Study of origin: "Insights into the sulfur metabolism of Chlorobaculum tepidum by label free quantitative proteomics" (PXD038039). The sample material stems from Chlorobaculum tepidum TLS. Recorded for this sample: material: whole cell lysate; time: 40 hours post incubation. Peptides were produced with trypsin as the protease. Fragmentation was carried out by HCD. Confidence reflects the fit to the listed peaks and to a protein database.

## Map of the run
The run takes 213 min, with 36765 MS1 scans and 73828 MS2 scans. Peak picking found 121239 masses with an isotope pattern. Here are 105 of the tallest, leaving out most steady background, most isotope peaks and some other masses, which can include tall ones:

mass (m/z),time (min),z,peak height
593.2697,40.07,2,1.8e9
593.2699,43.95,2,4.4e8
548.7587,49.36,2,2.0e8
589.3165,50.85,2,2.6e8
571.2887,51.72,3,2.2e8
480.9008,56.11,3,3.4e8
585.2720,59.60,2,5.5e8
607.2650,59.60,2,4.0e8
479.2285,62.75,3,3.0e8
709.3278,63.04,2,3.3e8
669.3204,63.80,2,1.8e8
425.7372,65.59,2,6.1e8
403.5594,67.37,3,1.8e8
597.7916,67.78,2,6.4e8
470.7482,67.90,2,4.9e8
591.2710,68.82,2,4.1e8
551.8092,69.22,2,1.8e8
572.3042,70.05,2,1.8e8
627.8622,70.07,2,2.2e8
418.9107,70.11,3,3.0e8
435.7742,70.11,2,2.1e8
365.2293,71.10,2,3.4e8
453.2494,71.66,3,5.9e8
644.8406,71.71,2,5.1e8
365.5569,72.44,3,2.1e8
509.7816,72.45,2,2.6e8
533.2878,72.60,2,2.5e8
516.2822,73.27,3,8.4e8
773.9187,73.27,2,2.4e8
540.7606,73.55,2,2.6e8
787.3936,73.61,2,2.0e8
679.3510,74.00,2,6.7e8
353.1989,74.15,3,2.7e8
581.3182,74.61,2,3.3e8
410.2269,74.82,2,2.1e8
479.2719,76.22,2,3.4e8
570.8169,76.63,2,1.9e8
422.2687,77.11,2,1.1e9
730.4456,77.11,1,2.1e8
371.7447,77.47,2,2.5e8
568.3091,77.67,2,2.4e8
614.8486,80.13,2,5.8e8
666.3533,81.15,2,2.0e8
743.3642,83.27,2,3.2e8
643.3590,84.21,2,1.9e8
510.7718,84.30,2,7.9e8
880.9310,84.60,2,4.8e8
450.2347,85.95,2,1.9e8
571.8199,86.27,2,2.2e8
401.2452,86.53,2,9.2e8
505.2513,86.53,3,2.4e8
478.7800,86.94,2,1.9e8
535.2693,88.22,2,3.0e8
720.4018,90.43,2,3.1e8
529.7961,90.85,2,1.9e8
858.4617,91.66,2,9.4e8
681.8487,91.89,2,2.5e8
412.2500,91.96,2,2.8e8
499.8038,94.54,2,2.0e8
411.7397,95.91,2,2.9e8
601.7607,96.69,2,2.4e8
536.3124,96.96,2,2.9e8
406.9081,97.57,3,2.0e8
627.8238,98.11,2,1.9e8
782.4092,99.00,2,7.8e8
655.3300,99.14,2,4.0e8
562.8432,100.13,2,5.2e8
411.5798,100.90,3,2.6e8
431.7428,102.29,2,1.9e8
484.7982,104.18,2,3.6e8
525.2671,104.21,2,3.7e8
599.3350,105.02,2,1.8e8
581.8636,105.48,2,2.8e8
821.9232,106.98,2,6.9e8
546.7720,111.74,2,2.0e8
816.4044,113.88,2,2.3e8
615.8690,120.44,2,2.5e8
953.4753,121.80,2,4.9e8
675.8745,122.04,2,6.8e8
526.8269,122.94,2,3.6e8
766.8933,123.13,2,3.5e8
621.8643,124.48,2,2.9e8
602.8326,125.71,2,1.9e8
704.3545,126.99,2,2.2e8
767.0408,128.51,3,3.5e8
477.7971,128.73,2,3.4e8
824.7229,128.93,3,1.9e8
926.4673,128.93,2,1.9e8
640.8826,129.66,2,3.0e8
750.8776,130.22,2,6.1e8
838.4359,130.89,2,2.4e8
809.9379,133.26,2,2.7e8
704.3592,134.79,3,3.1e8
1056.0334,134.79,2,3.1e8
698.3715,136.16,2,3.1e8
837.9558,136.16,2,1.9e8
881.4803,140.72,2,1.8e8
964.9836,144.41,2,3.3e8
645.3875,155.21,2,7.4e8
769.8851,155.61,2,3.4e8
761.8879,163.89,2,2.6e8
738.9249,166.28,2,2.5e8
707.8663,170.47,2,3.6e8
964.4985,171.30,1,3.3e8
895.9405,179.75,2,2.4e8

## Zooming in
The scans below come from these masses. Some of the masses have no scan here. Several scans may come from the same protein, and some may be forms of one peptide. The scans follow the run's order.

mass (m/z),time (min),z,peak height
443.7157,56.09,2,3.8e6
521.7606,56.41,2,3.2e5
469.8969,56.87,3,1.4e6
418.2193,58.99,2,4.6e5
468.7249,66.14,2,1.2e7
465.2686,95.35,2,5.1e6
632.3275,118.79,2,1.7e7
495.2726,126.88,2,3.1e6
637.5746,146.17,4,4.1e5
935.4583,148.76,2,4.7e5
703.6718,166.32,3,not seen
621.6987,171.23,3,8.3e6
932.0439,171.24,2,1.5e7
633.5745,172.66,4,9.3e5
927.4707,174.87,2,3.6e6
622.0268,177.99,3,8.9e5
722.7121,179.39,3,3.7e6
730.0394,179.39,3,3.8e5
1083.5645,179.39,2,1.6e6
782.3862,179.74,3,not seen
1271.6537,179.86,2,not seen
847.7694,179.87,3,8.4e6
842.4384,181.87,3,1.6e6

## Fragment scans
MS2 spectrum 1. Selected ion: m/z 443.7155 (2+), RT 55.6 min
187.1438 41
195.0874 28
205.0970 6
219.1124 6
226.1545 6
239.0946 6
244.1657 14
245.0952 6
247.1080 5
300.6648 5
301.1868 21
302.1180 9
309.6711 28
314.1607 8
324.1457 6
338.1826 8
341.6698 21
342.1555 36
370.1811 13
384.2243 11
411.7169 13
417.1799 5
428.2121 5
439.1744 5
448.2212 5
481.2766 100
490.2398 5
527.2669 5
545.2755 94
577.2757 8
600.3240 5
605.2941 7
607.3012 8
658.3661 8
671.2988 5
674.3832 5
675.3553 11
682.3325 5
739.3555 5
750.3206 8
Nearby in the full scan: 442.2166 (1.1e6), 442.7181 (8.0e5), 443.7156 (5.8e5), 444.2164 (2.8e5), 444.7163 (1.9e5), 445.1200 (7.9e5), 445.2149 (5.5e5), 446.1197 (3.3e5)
Best candidate: FGHPM(ox)GPK
Probability: 0.99
From: Ribulose bisphosphate carboxylase-like protein (CT1772, Q8KBL4)
Explained peaks: b2 (205.10), y2-H2O (226.15), y2 (244.17), y3 (301.19), internal PM(ox)G (302.12), y6-CH4SO²⁺ (309.67), a3 (314.16), b3-H2O (324.15), y7-CH4SO²⁺ (338.18), y6²⁺ (341.67), b3 (342.16), y7²⁺ (370.18), y4-CH4SO (384.22), prec-CH4SO²⁺ (411.72), internal GHPM(ox) (439.17), y4 (448.22), y5-CH4SO (481.28), y5 (545.28), y7-CH4SO (675.36), y6 (682.33), y7 (739.36)

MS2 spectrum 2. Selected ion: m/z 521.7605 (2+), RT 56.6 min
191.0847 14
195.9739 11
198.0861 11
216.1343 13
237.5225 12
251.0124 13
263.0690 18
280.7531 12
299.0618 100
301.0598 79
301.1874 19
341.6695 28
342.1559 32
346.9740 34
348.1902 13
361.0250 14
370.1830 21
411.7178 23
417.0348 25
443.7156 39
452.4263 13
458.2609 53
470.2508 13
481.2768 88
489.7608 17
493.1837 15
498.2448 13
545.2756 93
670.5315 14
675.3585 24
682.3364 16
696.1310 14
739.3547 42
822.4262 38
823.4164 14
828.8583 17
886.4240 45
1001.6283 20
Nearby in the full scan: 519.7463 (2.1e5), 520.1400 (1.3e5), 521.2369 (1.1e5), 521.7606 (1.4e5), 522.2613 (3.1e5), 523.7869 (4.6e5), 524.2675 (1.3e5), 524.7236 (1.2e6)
Against scan 1, the neutral mass is about 156.09 Da heavier. Shared peaks include that scan's y3, y5, y6, y6²⁺, y7 and y7²⁺. Moved by the same mass: scan 1's b3 to 498.24 (b5 here).
Best candidate: GVFGHPM(ox)GPK
Probability: 0.99
From: Ribulose bisphosphate carboxylase-like protein (CT1772, Q8KBL4)
Explained peaks: y3 (301.19), y6²⁺ (341.67), internal FGH (342.16), y7²⁺ (370.18), y8-CH4SO²⁺ (411.72), y8²⁺ (443.72), a5 (470.25), y5-CH4SO (481.28), prec-CH4SO²⁺ (489.76), b5 (498.24), y5 (545.28), y7-CH4SO (675.36), y6 (682.34), y7 (739.35), y8-CH4SO (822.43), y8 (886.42)

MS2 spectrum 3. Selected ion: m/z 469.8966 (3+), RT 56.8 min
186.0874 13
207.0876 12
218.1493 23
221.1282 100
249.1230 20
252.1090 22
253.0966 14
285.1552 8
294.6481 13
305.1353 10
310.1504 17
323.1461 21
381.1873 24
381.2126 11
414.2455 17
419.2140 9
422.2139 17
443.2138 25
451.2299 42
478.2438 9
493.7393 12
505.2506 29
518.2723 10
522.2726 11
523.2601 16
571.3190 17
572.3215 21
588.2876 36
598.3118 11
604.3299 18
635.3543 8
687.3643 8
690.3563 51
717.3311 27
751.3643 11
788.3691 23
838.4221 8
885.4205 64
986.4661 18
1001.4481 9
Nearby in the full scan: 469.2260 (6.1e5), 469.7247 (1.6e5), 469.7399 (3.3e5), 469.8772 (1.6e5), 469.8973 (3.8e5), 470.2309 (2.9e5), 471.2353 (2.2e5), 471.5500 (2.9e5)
Best candidate: HNAVTPAEHFER
Probability: 0.99
From: Nucleoside triphosphate pyrophosphohydrolase (mazG, Q8KAR9)
Explained peaks: internal NA (186.09), b2 (252.11), internal NAV (285.16), y4²⁺ (294.65), b3-H2O (305.14), b3 (323.15), b4 (422.21), y7²⁺ (443.21), y3 (451.23), y8²⁺ (493.74), b5-H2O (505.25), b5 (523.26), y4 (588.29), y5 (717.33), y6 (788.37), y7 (885.42), y8 (986.47)

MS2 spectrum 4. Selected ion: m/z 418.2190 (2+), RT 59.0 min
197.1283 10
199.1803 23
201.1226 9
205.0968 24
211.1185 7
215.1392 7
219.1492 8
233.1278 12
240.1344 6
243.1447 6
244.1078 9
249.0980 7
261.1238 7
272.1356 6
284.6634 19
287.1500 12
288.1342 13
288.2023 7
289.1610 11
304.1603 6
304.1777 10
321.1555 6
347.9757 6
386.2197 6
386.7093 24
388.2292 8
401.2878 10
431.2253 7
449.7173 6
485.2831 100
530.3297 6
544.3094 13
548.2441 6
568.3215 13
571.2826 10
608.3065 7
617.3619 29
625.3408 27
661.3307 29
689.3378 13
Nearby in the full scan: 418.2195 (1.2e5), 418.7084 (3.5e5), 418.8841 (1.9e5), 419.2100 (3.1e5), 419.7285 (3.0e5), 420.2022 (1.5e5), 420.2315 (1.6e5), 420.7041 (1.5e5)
Best candidate: AM(ox)SELLR
Probability: 0.98
From: Nucleoside triphosphate pyrophosphohydrolase (mazG, Q8KAR9)
Explained peaks: y2 (288.20), prec-CH4SO²⁺ (386.22), y3 (401.29), y4 (530.33), b5 (548.24), y5 (617.36), b6 (661.33)

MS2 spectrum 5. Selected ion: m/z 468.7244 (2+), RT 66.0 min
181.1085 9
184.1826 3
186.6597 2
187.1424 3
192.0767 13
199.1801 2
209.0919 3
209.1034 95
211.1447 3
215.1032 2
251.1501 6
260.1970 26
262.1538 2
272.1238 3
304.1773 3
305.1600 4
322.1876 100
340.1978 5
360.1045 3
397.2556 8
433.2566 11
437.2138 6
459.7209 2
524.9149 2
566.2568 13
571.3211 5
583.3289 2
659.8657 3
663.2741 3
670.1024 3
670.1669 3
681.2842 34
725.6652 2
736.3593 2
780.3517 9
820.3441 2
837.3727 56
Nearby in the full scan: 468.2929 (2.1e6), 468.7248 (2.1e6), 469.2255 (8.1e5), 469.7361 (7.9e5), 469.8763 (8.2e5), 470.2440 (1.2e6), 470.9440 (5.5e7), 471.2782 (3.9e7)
Best candidate: VGVDEDFR
Probability: 0.99
From: Ribulose bisphosphate carboxylase-like protein (CT1772, Q8KBL4)
Explained peaks: internal VD (215.10), internal GVD (272.12), y2-H2O (304.18), y2-NH3 (305.16), y2 (322.19), internal DED (360.10), y3 (437.21), prec-H2O²⁺ (459.72), y4 (566.26), y5-H2O (663.27), y5 (681.28), y6 (780.35), y7-NH3 (820.34), y7 (837.37)

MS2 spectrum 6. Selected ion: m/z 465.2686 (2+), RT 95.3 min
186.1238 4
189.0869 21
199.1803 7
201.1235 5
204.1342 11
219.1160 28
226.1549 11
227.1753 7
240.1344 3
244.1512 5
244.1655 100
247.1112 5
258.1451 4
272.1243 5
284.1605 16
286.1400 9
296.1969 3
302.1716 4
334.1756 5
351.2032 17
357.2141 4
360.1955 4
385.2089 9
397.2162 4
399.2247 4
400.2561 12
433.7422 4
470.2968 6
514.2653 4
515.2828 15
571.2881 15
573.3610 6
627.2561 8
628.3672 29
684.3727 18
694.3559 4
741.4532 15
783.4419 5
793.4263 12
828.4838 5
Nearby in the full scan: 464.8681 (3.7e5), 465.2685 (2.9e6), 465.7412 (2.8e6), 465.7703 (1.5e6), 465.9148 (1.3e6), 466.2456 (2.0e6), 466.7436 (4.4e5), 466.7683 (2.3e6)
Best candidate: TSLLDGVPK
Probability: 0.99
From: Nucleoside triphosphate pyrophosphohydrolase (mazG, Q8KAR9)
Explained peaks: b2 (189.09), internal LL-CO (199.18), internal SL (201.12), y2-H2O (226.15), internal LL (227.18), y2 (244.17), y5²⁺ (258.15), internal DGV (272.12), b3-H2O (284.16), internal LDG (286.14), b3 (302.17), internal LDGV (385.21), internal LLDG (399.22), y4 (400.26), y5 (515.28), y6 (628.37), y7 (741.45), y8 (828.48)
Likely co-fragmented peptide: M(ox)VLGYFGK/2 at m/z 465.74, with y2 (204.13), b2 (247.11), y3 (351.20), b3 (360.20), y4 (514.27), y5 (571.29), y6 (684.37), y7 (783.44)

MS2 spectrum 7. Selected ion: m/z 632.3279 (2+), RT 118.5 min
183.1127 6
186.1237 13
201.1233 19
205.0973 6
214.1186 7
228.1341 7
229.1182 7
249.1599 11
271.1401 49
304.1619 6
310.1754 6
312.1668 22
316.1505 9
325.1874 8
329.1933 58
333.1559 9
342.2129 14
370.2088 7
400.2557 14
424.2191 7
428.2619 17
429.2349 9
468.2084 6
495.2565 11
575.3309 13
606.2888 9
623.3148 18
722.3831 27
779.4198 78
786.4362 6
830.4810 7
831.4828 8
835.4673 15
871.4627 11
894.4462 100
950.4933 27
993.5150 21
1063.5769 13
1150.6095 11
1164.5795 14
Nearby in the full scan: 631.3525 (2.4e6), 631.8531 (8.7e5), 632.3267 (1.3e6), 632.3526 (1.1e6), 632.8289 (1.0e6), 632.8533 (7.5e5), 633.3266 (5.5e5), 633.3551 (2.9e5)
Best candidate: VGNVDFGFVPGR
Probability: 0.99
From: Ribulose bisphosphate carboxylase-like protein (CT1772, Q8KBL4)
Explained peaks: internal NV-CO (186.12), internal FG (205.10), internal NV (214.12), b3 (271.14), y3-NH3 (312.17), y3 (329.19), a4 (342.21), b4 (370.21), y4 (428.26), b5-NH3 (468.21), y5 (575.33), y7 (779.42), y8 (894.45), y9 (993.52), y11 (1164.58)

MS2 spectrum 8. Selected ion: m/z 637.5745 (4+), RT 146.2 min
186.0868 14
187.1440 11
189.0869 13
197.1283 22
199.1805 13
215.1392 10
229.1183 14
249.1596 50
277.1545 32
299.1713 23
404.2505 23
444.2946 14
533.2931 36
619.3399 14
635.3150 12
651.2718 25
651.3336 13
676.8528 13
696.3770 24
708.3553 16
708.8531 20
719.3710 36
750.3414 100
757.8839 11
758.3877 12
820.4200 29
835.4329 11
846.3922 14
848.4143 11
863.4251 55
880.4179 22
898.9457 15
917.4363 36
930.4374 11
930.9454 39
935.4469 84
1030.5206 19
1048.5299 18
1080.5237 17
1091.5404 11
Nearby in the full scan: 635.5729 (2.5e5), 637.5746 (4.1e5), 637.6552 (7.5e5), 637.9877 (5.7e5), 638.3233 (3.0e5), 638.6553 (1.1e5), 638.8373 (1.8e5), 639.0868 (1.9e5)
Best candidate: IYLANITDEVDSLM(ox)EKHDVAVR
Probability: 0.90
From: Ribulose bisphosphate carboxylase-like protein (CT1772, Q8KBL4)
Explained peaks: a2 (249.16), b2 (277.15), internal LAN (299.17), y4 (444.29), y6 (696.38), y12²⁺ (708.36), y12²⁺ isotope (708.85), y13²⁺ (757.88), y13²⁺ isotope (758.39), b16-H2O²⁺ (917.44), y16²⁺ (930.44)

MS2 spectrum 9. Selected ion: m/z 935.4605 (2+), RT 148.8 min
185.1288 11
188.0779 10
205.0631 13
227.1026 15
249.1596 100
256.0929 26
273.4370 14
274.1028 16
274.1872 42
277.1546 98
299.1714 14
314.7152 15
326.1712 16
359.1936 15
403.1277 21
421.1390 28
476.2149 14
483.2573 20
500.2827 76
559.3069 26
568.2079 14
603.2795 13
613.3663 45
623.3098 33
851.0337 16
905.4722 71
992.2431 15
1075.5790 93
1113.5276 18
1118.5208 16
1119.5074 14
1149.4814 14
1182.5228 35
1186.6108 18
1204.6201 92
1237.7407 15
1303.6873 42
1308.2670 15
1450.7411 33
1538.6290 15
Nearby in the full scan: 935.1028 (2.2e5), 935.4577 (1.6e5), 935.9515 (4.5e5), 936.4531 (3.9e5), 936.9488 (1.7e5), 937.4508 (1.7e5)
Best candidate: IYLANITDEVDSLM(ox)EK
Probability: 0.60
Runners-up: other (0.40)
From: Ribulose bisphosphate carboxylase-like protein (CT1772, Q8KBL4), if the peptide is right
Explained peaks: a2 (249.16), b2 (277.15), internal LAN (299.17), y3-CH4SO (359.19), y5-CH4SO (559.31), y5 (623.31), y10-CH4SO (1118.52), y10 (1182.52)
Likely co-fragmented peptide: DTGM(ox)FVEGIYEIPEVR/2 at m/z 935.95, with b3 (274.10), y2 (274.19), b4 (421.14), y4 (500.28), b5 (568.21), y5 (613.37), y7 (905.47), y9 (1075.58), y10 (1204.62), y11 (1303.69)

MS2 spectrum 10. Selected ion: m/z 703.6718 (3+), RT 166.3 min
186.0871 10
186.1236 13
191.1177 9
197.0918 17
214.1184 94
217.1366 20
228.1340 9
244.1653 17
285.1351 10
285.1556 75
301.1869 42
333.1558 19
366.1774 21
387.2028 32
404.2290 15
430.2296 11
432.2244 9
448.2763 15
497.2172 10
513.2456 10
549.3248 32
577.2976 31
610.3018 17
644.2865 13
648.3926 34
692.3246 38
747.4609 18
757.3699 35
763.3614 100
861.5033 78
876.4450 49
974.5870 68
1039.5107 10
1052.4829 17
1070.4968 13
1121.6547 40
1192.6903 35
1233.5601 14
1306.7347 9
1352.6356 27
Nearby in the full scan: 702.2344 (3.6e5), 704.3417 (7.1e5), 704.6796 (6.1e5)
Best candidate: LMDIHFPDTYLADFEGPK
Probability: 0.99
From: Ribulose bisphosphate carboxylase-like protein (CT1772, Q8KBL4)
Explained peaks: a2 (217.14), y2 (244.17), y3 (301.19), internal DIH (366.18), y4 (430.23), internal MDIH (497.22), internal DIHF (513.25), y5 (577.30), b5 (610.30), y6 (692.32), b6 (757.37), y7 (763.36), y8 (876.45), y9 (1039.51), b9-H2O (1052.48), b9 (1070.50), b10 (1233.56), y12 (1352.64)

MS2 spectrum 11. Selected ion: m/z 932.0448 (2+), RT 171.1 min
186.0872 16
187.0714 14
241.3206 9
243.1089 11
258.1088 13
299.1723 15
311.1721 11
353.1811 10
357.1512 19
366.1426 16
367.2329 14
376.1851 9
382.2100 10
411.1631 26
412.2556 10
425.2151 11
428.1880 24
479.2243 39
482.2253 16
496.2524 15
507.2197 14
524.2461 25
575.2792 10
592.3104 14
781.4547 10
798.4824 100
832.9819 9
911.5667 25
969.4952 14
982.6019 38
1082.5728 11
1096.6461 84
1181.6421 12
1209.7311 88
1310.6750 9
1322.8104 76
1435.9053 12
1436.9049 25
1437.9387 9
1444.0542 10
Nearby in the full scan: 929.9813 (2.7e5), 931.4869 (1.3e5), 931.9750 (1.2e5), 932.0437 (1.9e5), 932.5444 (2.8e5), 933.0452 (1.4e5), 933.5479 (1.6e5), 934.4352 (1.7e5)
Best candidate: NGANALLINALPVGLSAVR
Probability: 0.99
From: Ribulose bisphosphate carboxylase-like protein (CT1772, Q8KBL4)
Explained peaks: internal AN (186.09), b3 (243.11), internal NAL (299.17), b4 (357.15), internal LPVG (367.23), b5-NH3 (411.16), internal NALL (412.26), b5 (428.19), b6-NH3 (524.25), y8-NH3 (781.45), y8 (798.48), y9 (911.57), y10 (982.60), y11 (1096.65), y12 (1209.73), y13 (1322.81), y14 (1435.91)

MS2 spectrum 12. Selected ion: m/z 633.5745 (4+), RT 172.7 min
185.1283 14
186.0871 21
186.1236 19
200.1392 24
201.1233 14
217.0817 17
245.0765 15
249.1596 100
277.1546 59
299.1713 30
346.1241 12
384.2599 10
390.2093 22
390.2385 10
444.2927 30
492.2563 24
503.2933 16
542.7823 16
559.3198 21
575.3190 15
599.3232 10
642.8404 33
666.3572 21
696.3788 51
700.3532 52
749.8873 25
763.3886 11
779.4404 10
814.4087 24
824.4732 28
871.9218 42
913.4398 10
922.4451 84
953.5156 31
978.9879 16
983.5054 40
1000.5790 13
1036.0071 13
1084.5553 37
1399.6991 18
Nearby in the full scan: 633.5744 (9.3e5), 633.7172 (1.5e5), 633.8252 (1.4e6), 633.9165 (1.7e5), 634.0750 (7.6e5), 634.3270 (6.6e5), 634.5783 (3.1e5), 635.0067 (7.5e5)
Against scan 8, the neutral mass is about 16.00 Da lighter. Recurring here: that scan's b2, y4 and y6. Shifted by that mass, divided by the ion's charge: scan 8's y12²⁺ to 700.35, y13²⁺ to 749.89, y16²⁺ to 922.45.
Best candidate: IYLANITDEVDSLMEKHDVAVR
Probability: 0.99
From: Ribulose bisphosphate carboxylase-like protein (CT1772, Q8KBL4)
Explained peaks: internal LA (185.13), internal AN (186.09), internal SL (201.12), internal TD (217.08), internal DE (245.08), a2 (249.16), b2 (277.15), internal LAN (299.17), internal TDE (346.12), b3 (390.24), y4 (444.29), y9²⁺ (542.78), y5 (559.32), b5 (575.32), y10²⁺ (599.32), y11²⁺ (642.84), y6 (696.38), y12²⁺ (700.35), y13²⁺ (749.89), y14²⁺ (814.41), y7 (824.47), y15²⁺ (871.92), y16-H2O²⁺ (913.44), y16²⁺ (922.45), y8 (953.52), y17²⁺ (978.99), y18²⁺ (1036.01), y9 (1084.56), y12 (1399.70)

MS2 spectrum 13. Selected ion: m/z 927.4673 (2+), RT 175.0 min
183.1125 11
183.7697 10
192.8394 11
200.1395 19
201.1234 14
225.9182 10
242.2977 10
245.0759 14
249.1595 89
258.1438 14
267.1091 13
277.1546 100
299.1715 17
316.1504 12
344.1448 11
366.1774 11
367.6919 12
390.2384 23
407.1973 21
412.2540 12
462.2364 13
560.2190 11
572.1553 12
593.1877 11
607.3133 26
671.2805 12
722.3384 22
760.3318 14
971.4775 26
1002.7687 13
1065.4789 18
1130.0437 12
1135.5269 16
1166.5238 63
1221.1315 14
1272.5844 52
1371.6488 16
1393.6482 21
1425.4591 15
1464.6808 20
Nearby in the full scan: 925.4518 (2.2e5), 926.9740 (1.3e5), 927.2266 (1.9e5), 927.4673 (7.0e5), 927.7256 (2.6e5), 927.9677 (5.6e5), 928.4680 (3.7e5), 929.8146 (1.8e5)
Relative to scan 12, the neutral mass is about 677.35 Da lighter. The peaks in common include that scan's b2 and b3. Moved by the same mass: scan 12's y9 to 407.20 (y3 here), y12 to 722.34 (y6 here).
Best candidate: IYLANITDEVDSLMEK
Probability: 0.99
From: Ribulose bisphosphate carboxylase-like protein (CT1772, Q8KBL4)
Explained peaks: internal SL-H2O (183.11), internal SL (201.12), internal DE (245.08), a2 (249.16), y2-H2O (258.14), b2 (277.15), internal LAN (299.17), internal DSL (316.15), internal DEV (344.14), b3 (390.24), y3 (407.20), internal LANI (412.25), internal YLAN (462.24), y5 (607.31), y6 (722.34), y9 (1065.48), y10 (1166.52), y12 (1393.65), y13 (1464.68)

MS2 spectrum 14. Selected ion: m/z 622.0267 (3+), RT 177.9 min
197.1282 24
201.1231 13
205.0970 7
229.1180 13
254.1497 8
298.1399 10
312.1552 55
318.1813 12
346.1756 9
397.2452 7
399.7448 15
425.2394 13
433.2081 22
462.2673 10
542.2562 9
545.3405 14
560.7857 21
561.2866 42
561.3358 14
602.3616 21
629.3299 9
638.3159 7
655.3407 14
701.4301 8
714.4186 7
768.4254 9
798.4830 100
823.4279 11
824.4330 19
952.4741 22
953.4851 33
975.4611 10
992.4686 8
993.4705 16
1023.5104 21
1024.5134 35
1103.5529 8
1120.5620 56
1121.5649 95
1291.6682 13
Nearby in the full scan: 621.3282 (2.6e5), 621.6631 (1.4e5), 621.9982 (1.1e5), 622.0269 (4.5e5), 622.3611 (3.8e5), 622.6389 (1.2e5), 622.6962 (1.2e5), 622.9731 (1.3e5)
Best candidate: N(deam)GANALLINALPVGLSAVR
Probability: 0.50
Runners-up: NGAN(deam)ALLINALPVGLSAVR (0.25); other (0.25)
These differ only in where the modification sits.
From: Ribulose bisphosphate carboxylase-like protein (CT1772, Q8KBL4), if the peptide is right
Explained peaks for the first candidate: internal PVG (254.15), y8²⁺ (399.74), b6 (542.26), y5 (545.34), y6 (602.36), b7-NH3 (638.32), b7 (655.34), y7 (701.43), b8 (768.43), y8 (798.48)

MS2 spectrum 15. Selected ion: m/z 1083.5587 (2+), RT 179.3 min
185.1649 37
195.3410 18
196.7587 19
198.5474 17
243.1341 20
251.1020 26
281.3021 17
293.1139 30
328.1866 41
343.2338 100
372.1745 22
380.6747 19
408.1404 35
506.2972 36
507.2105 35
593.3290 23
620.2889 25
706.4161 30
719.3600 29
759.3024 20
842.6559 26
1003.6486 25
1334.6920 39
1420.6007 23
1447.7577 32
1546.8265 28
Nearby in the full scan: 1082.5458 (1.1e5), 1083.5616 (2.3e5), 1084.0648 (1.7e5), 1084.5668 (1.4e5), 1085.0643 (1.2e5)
Best candidate: VIDYEVIEELEQLSYPVK
Probability: 0.90
From: Ribulose bisphosphate carboxylase-like protein (CT1772, Q8KBL4)
Explained peaks: a2 (185.16), internal IE (243.13), internal SY (251.10), internal YE (293.11), b3 (328.19), y3 (343.23), internal IEE (372.17), internal DYE (408.14), y4 (506.30), internal DYEV (507.21), y5 (593.33), b5 (620.29), y6 (706.42), b6 (719.36), y11 (1334.69), y12 (1447.76), y13 (1546.83)

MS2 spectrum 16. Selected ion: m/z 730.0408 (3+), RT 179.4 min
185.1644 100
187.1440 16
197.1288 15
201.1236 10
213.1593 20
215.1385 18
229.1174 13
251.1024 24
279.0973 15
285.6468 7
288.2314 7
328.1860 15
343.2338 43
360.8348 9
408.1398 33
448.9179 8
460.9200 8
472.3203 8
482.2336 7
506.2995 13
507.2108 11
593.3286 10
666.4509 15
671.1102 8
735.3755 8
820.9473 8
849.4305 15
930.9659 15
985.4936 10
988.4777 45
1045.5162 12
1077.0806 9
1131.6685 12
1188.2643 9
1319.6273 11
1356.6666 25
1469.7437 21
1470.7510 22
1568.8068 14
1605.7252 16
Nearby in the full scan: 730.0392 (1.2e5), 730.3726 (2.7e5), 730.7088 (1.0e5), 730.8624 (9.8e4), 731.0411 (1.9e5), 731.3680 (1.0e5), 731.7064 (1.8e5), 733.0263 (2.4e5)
Against scan 15, this peptide measures about 22.00 Da heavier. Shared peaks include that scan's b3, y3, y4 and y5. Moved by the same mass: scan 15's y11 to 1356.67, y12 to 1469.74, y13 to 1568.81.
Best candidate: VIDYEVIEELEQLSYPVK, carrying a sodium ion in place of a proton (+21.982 Da) at an undetermined site
Probability: 0.90
From: Ribulose bisphosphate carboxylase-like protein (CT1772, Q8KBL4)
Explained peaks: a2 (185.16), internal PV (197.13), internal LS (201.12), b2 (213.16), internal ID (229.12), internal SY (251.10), internal DY (279.10), b3 (328.19), y3 (343.23), internal DYE (408.14), y4 (506.30), internal DYEV (507.21), y5 (593.33), y12²⁺ (735.38), y14²⁺ (849.43), y15²⁺ (930.97), y8 (985.49), y16²⁺ (988.48), y11 (1356.67), y12 (1469.74), y12 isotope (1470.75), y13 (1568.81)

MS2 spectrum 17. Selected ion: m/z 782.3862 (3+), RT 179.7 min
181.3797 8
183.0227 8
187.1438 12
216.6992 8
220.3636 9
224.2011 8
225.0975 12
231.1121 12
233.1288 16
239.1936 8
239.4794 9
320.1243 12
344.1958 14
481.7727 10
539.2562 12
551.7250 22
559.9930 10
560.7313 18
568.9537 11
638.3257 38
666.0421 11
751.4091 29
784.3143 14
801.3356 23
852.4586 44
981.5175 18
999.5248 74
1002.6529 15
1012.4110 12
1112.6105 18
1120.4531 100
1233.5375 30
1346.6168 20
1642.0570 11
Best candidate: QEREEEFGDLLFTIVNYSR
Probability: 0.90
From: Nucleoside triphosphate pyrophosphohydrolase (mazG, Q8KAR9)
Explained peaks: internal FGD (320.12), y4 (539.26), b9-H2O²⁺ (551.73), b9²⁺ (560.73), y5 (638.33), y6 (751.41), b6-NH3 (784.31), b6 (801.34), y7 (852.46), y8-H2O (981.52), y8 (999.52), y9 (1112.61), b9 (1120.45), b10 (1233.54), b11 (1346.62)

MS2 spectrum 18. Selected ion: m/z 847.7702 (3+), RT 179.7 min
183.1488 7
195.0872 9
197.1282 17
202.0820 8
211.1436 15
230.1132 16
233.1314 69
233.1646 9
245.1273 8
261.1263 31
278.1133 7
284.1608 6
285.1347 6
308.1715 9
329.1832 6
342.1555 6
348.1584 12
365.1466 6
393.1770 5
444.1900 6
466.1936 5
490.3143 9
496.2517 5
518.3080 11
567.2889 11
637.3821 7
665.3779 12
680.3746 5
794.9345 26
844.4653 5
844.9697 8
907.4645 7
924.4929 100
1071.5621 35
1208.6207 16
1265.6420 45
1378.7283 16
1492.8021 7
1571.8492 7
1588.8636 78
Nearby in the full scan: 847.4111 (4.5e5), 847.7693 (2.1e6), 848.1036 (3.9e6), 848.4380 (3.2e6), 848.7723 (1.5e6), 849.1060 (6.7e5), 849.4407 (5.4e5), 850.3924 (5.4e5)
Best candidate: M(ox)LSNYTQVPLIGHFPFIASFSR
Probability: 0.99
From: Ribulose bisphosphate carboxylase-like protein (CT1772, Q8KBL4)
Explained peaks: internal PL-CO (183.15), internal GH (195.09), b2-CH4SO (197.13), internal SN (202.08), internal PL (211.14), internal TQ (230.11), a2 (233.13), y2-NH3 (245.13), b2 (261.13), internal NY (278.11), b3-CH4SO (284.16), internal HF (285.13), internal IGH (308.17), internal TQV (329.18), internal GHF (342.16), b3 (348.16), internal SNY (365.15), internal YTQ (393.18), b4-H2O (444.19), internal SNYT (466.19), y4 (496.25), internal PLIGH (518.31), y5 (567.29), internal PLIGHF (665.38), y6 (680.37), y14²⁺ (794.93), y15²⁺ (844.47), y15²⁺ isotope (844.97), y8-NH3 (907.46), y8 (924.49), y9 (1071.56), y10 (1208.62), y11 (1265.64), y12 (1378.73), y14-NH3 (1571.85), y14 (1588.86)

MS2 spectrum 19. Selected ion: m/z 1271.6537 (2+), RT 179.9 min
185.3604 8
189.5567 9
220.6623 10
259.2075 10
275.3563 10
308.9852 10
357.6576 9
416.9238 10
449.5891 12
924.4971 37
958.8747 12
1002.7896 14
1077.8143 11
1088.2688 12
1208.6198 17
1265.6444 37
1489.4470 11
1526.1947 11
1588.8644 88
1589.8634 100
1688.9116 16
Best candidate: M(ox)LSNYTQVPLIGHFPFIASFSR picked at isotope +1
Probability: 0.60
Runners-up: other (0.40)
From: Ribulose bisphosphate carboxylase-like protein (CT1772, Q8KBL4), if the peptide is right
Explained peaks: y8 (924.50), y10 (1208.62), y11 (1265.64), y14 (1588.86), y14 isotope (1589.86)

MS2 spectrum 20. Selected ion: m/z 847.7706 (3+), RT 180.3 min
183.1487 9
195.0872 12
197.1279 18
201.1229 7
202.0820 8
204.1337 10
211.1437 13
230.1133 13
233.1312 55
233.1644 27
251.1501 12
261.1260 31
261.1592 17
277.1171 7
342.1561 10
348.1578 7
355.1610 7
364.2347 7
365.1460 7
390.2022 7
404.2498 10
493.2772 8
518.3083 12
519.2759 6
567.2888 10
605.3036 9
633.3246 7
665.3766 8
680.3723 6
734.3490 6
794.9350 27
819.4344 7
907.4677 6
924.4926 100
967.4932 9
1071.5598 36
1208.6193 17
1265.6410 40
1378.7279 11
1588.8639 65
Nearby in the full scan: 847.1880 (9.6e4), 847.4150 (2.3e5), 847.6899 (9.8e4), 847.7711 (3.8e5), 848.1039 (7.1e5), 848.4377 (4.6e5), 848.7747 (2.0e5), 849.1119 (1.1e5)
Same precursor as scan 18. Shared peaks include that scan's y6, y8, y9, y10, y11, y12, y14 and y14²⁺.
Best candidate: M(ox)LSNYTQVPLIGHFPFIASFSR
Probability: 0.90
From: Ribulose bisphosphate carboxylase-like protein (CT1772, Q8KBL4)
Explained peaks: internal PL-CO (183.15), internal GH (195.09), b2-CH4SO (197.13), internal LS (201.12), internal SN (202.08), internal PL (211.14), internal TQ (230.11), a2 (233.13), b2 (261.13), internal GHF (342.16), b3 (348.16), internal SNY (365.15), internal PLIGH (518.31), y5 (567.29), y11²⁺ (633.32), internal PLIGHF (665.38), y6 (680.37), y14²⁺ (794.94), y8-NH3 (907.47), y8 (924.49), y9 (1071.56), y10 (1208.62), y11 (1265.64), y12 (1378.73), y14 (1588.86)
Likely co-fragmented peptide: IFEVM(ox)VEGHWETVGMLFDSLGK/3 at m/z 847.41, with y2 (204.13), b2 (261.16), b3 (390.20), y4 (404.25), y5 (519.28), y9 (967.49)

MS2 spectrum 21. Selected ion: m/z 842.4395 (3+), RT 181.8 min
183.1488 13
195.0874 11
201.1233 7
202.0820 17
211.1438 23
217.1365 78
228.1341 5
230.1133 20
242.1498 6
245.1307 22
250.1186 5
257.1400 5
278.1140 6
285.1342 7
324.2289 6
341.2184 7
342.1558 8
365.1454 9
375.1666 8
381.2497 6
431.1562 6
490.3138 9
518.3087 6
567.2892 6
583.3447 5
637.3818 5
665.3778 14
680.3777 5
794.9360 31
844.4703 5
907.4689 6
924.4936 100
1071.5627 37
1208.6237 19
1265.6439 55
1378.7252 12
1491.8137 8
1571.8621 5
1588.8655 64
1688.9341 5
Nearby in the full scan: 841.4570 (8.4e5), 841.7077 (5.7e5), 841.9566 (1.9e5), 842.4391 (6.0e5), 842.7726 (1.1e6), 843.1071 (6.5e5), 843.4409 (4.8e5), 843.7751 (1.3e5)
Relative to scan 18, the neutral mass is about 15.99 Da lighter. The peaks in common include that scan's y8, y9, y10, y11, y12, y14, y14²⁺ and y15²⁺. Moved by the same mass: scan 18's b2 to 245.13.
Best candidate: MLSNYTQVPLIGHFPFIASFSR
Probability: 0.99
From: Ribulose bisphosphate carboxylase-like protein (CT1772, Q8KBL4)
Explained peaks: internal PL-CO (183.15), internal GH (195.09), internal LS (201.12), internal SN (202.08), internal PL (211.14), a2 (217.14), internal QV (228.13), internal TQ (230.11), b2 (245.13), internal NY-CO (250.12), internal HF-CO (257.14), internal NY (278.11), internal HF (285.13), internal PLI (324.23), internal GHF (342.16), internal SNY (365.15), internal PLIG (381.25), internal PLIGH (518.31), y5 (567.29), internal PLIGHF (665.38), y6 (680.38), y14²⁺ (794.94), y15²⁺ (844.47), y8-NH3 (907.47), y8 (924.49), y9 (1071.56), y10 (1208.62), y11 (1265.64), y12 (1378.73), y13 (1491.81), y14 (1588.87)

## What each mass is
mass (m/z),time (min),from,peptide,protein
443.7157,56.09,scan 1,FGHPM(ox)GPK,CT1772
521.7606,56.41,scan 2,GVFGHPM(ox)GPK,CT1772
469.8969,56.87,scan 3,HNAVTPAEHFER,mazG
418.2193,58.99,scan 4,AM(ox)SELLR,mazG
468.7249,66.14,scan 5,VGVDEDFR,CT1772
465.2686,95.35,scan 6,TSLLDGVPK,mazG
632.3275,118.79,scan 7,VGNVDFGFVPGR,CT1772
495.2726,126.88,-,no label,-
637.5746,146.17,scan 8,IYLANITDEVDSLM(ox)EKHDVAVR,CT1772
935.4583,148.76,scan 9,IYLANITDEVDSLM(ox)EK (uncertain),"CT1772, if the peptide is right"
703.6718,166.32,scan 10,LMDIHFPDTYLADFEGPK,CT1772
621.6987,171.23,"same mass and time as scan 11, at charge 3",NGANALLINALPVGLSAVR,CT1772
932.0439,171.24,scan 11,NGANALLINALPVGLSAVR,CT1772
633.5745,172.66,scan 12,IYLANITDEVDSLMEKHDVAVR,CT1772
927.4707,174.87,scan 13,IYLANITDEVDSLMEK,CT1772
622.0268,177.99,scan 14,N(deam)GANALLINALPVGLSAVR (uncertain),"CT1772, if the peptide is right"
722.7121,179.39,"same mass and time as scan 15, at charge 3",VIDYEVIEELEQLSYPVK,CT1772
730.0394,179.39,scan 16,VIDYEVIEELEQLSYPVK with a sodium ion in place of a proton (+21.982 Da); the site is not settled,CT1772
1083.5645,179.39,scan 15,VIDYEVIEELEQLSYPVK,CT1772
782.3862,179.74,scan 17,QEREEEFGDLLFTIVNYSR,mazG
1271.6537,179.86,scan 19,M(ox)LSNYTQVPLIGHFPFIASFSR picked at isotope +1 (uncertain),"CT1772, if the peptide is right"
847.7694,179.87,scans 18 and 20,M(ox)LSNYTQVPLIGHFPFIASFSR,CT1772
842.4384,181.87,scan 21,MLSNYTQVPLIGHFPFIASFSR,CT1772

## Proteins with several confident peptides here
- Scans 1, 2, 5, 7, 8, 10, 11, 12, 13, 15, 16, 18, 20 and 21: 10 peptides of Ribulose bisphosphate carboxylase-like protein (CT1772, Q8KBL4). These scans cover residues 53-60, 67-84, 132-149, 234-296 and 372-393 of its 435 residues. Scans 9, 14 and 19 may belong here too.
- Scans 3, 4, 6 and 17: 4 peptides of Nucleoside triphosphate pyrophosphohydrolase (mazG, Q8KAR9). These scans cover residues 19-30, 146-161 and 200-218 of its 272 residues.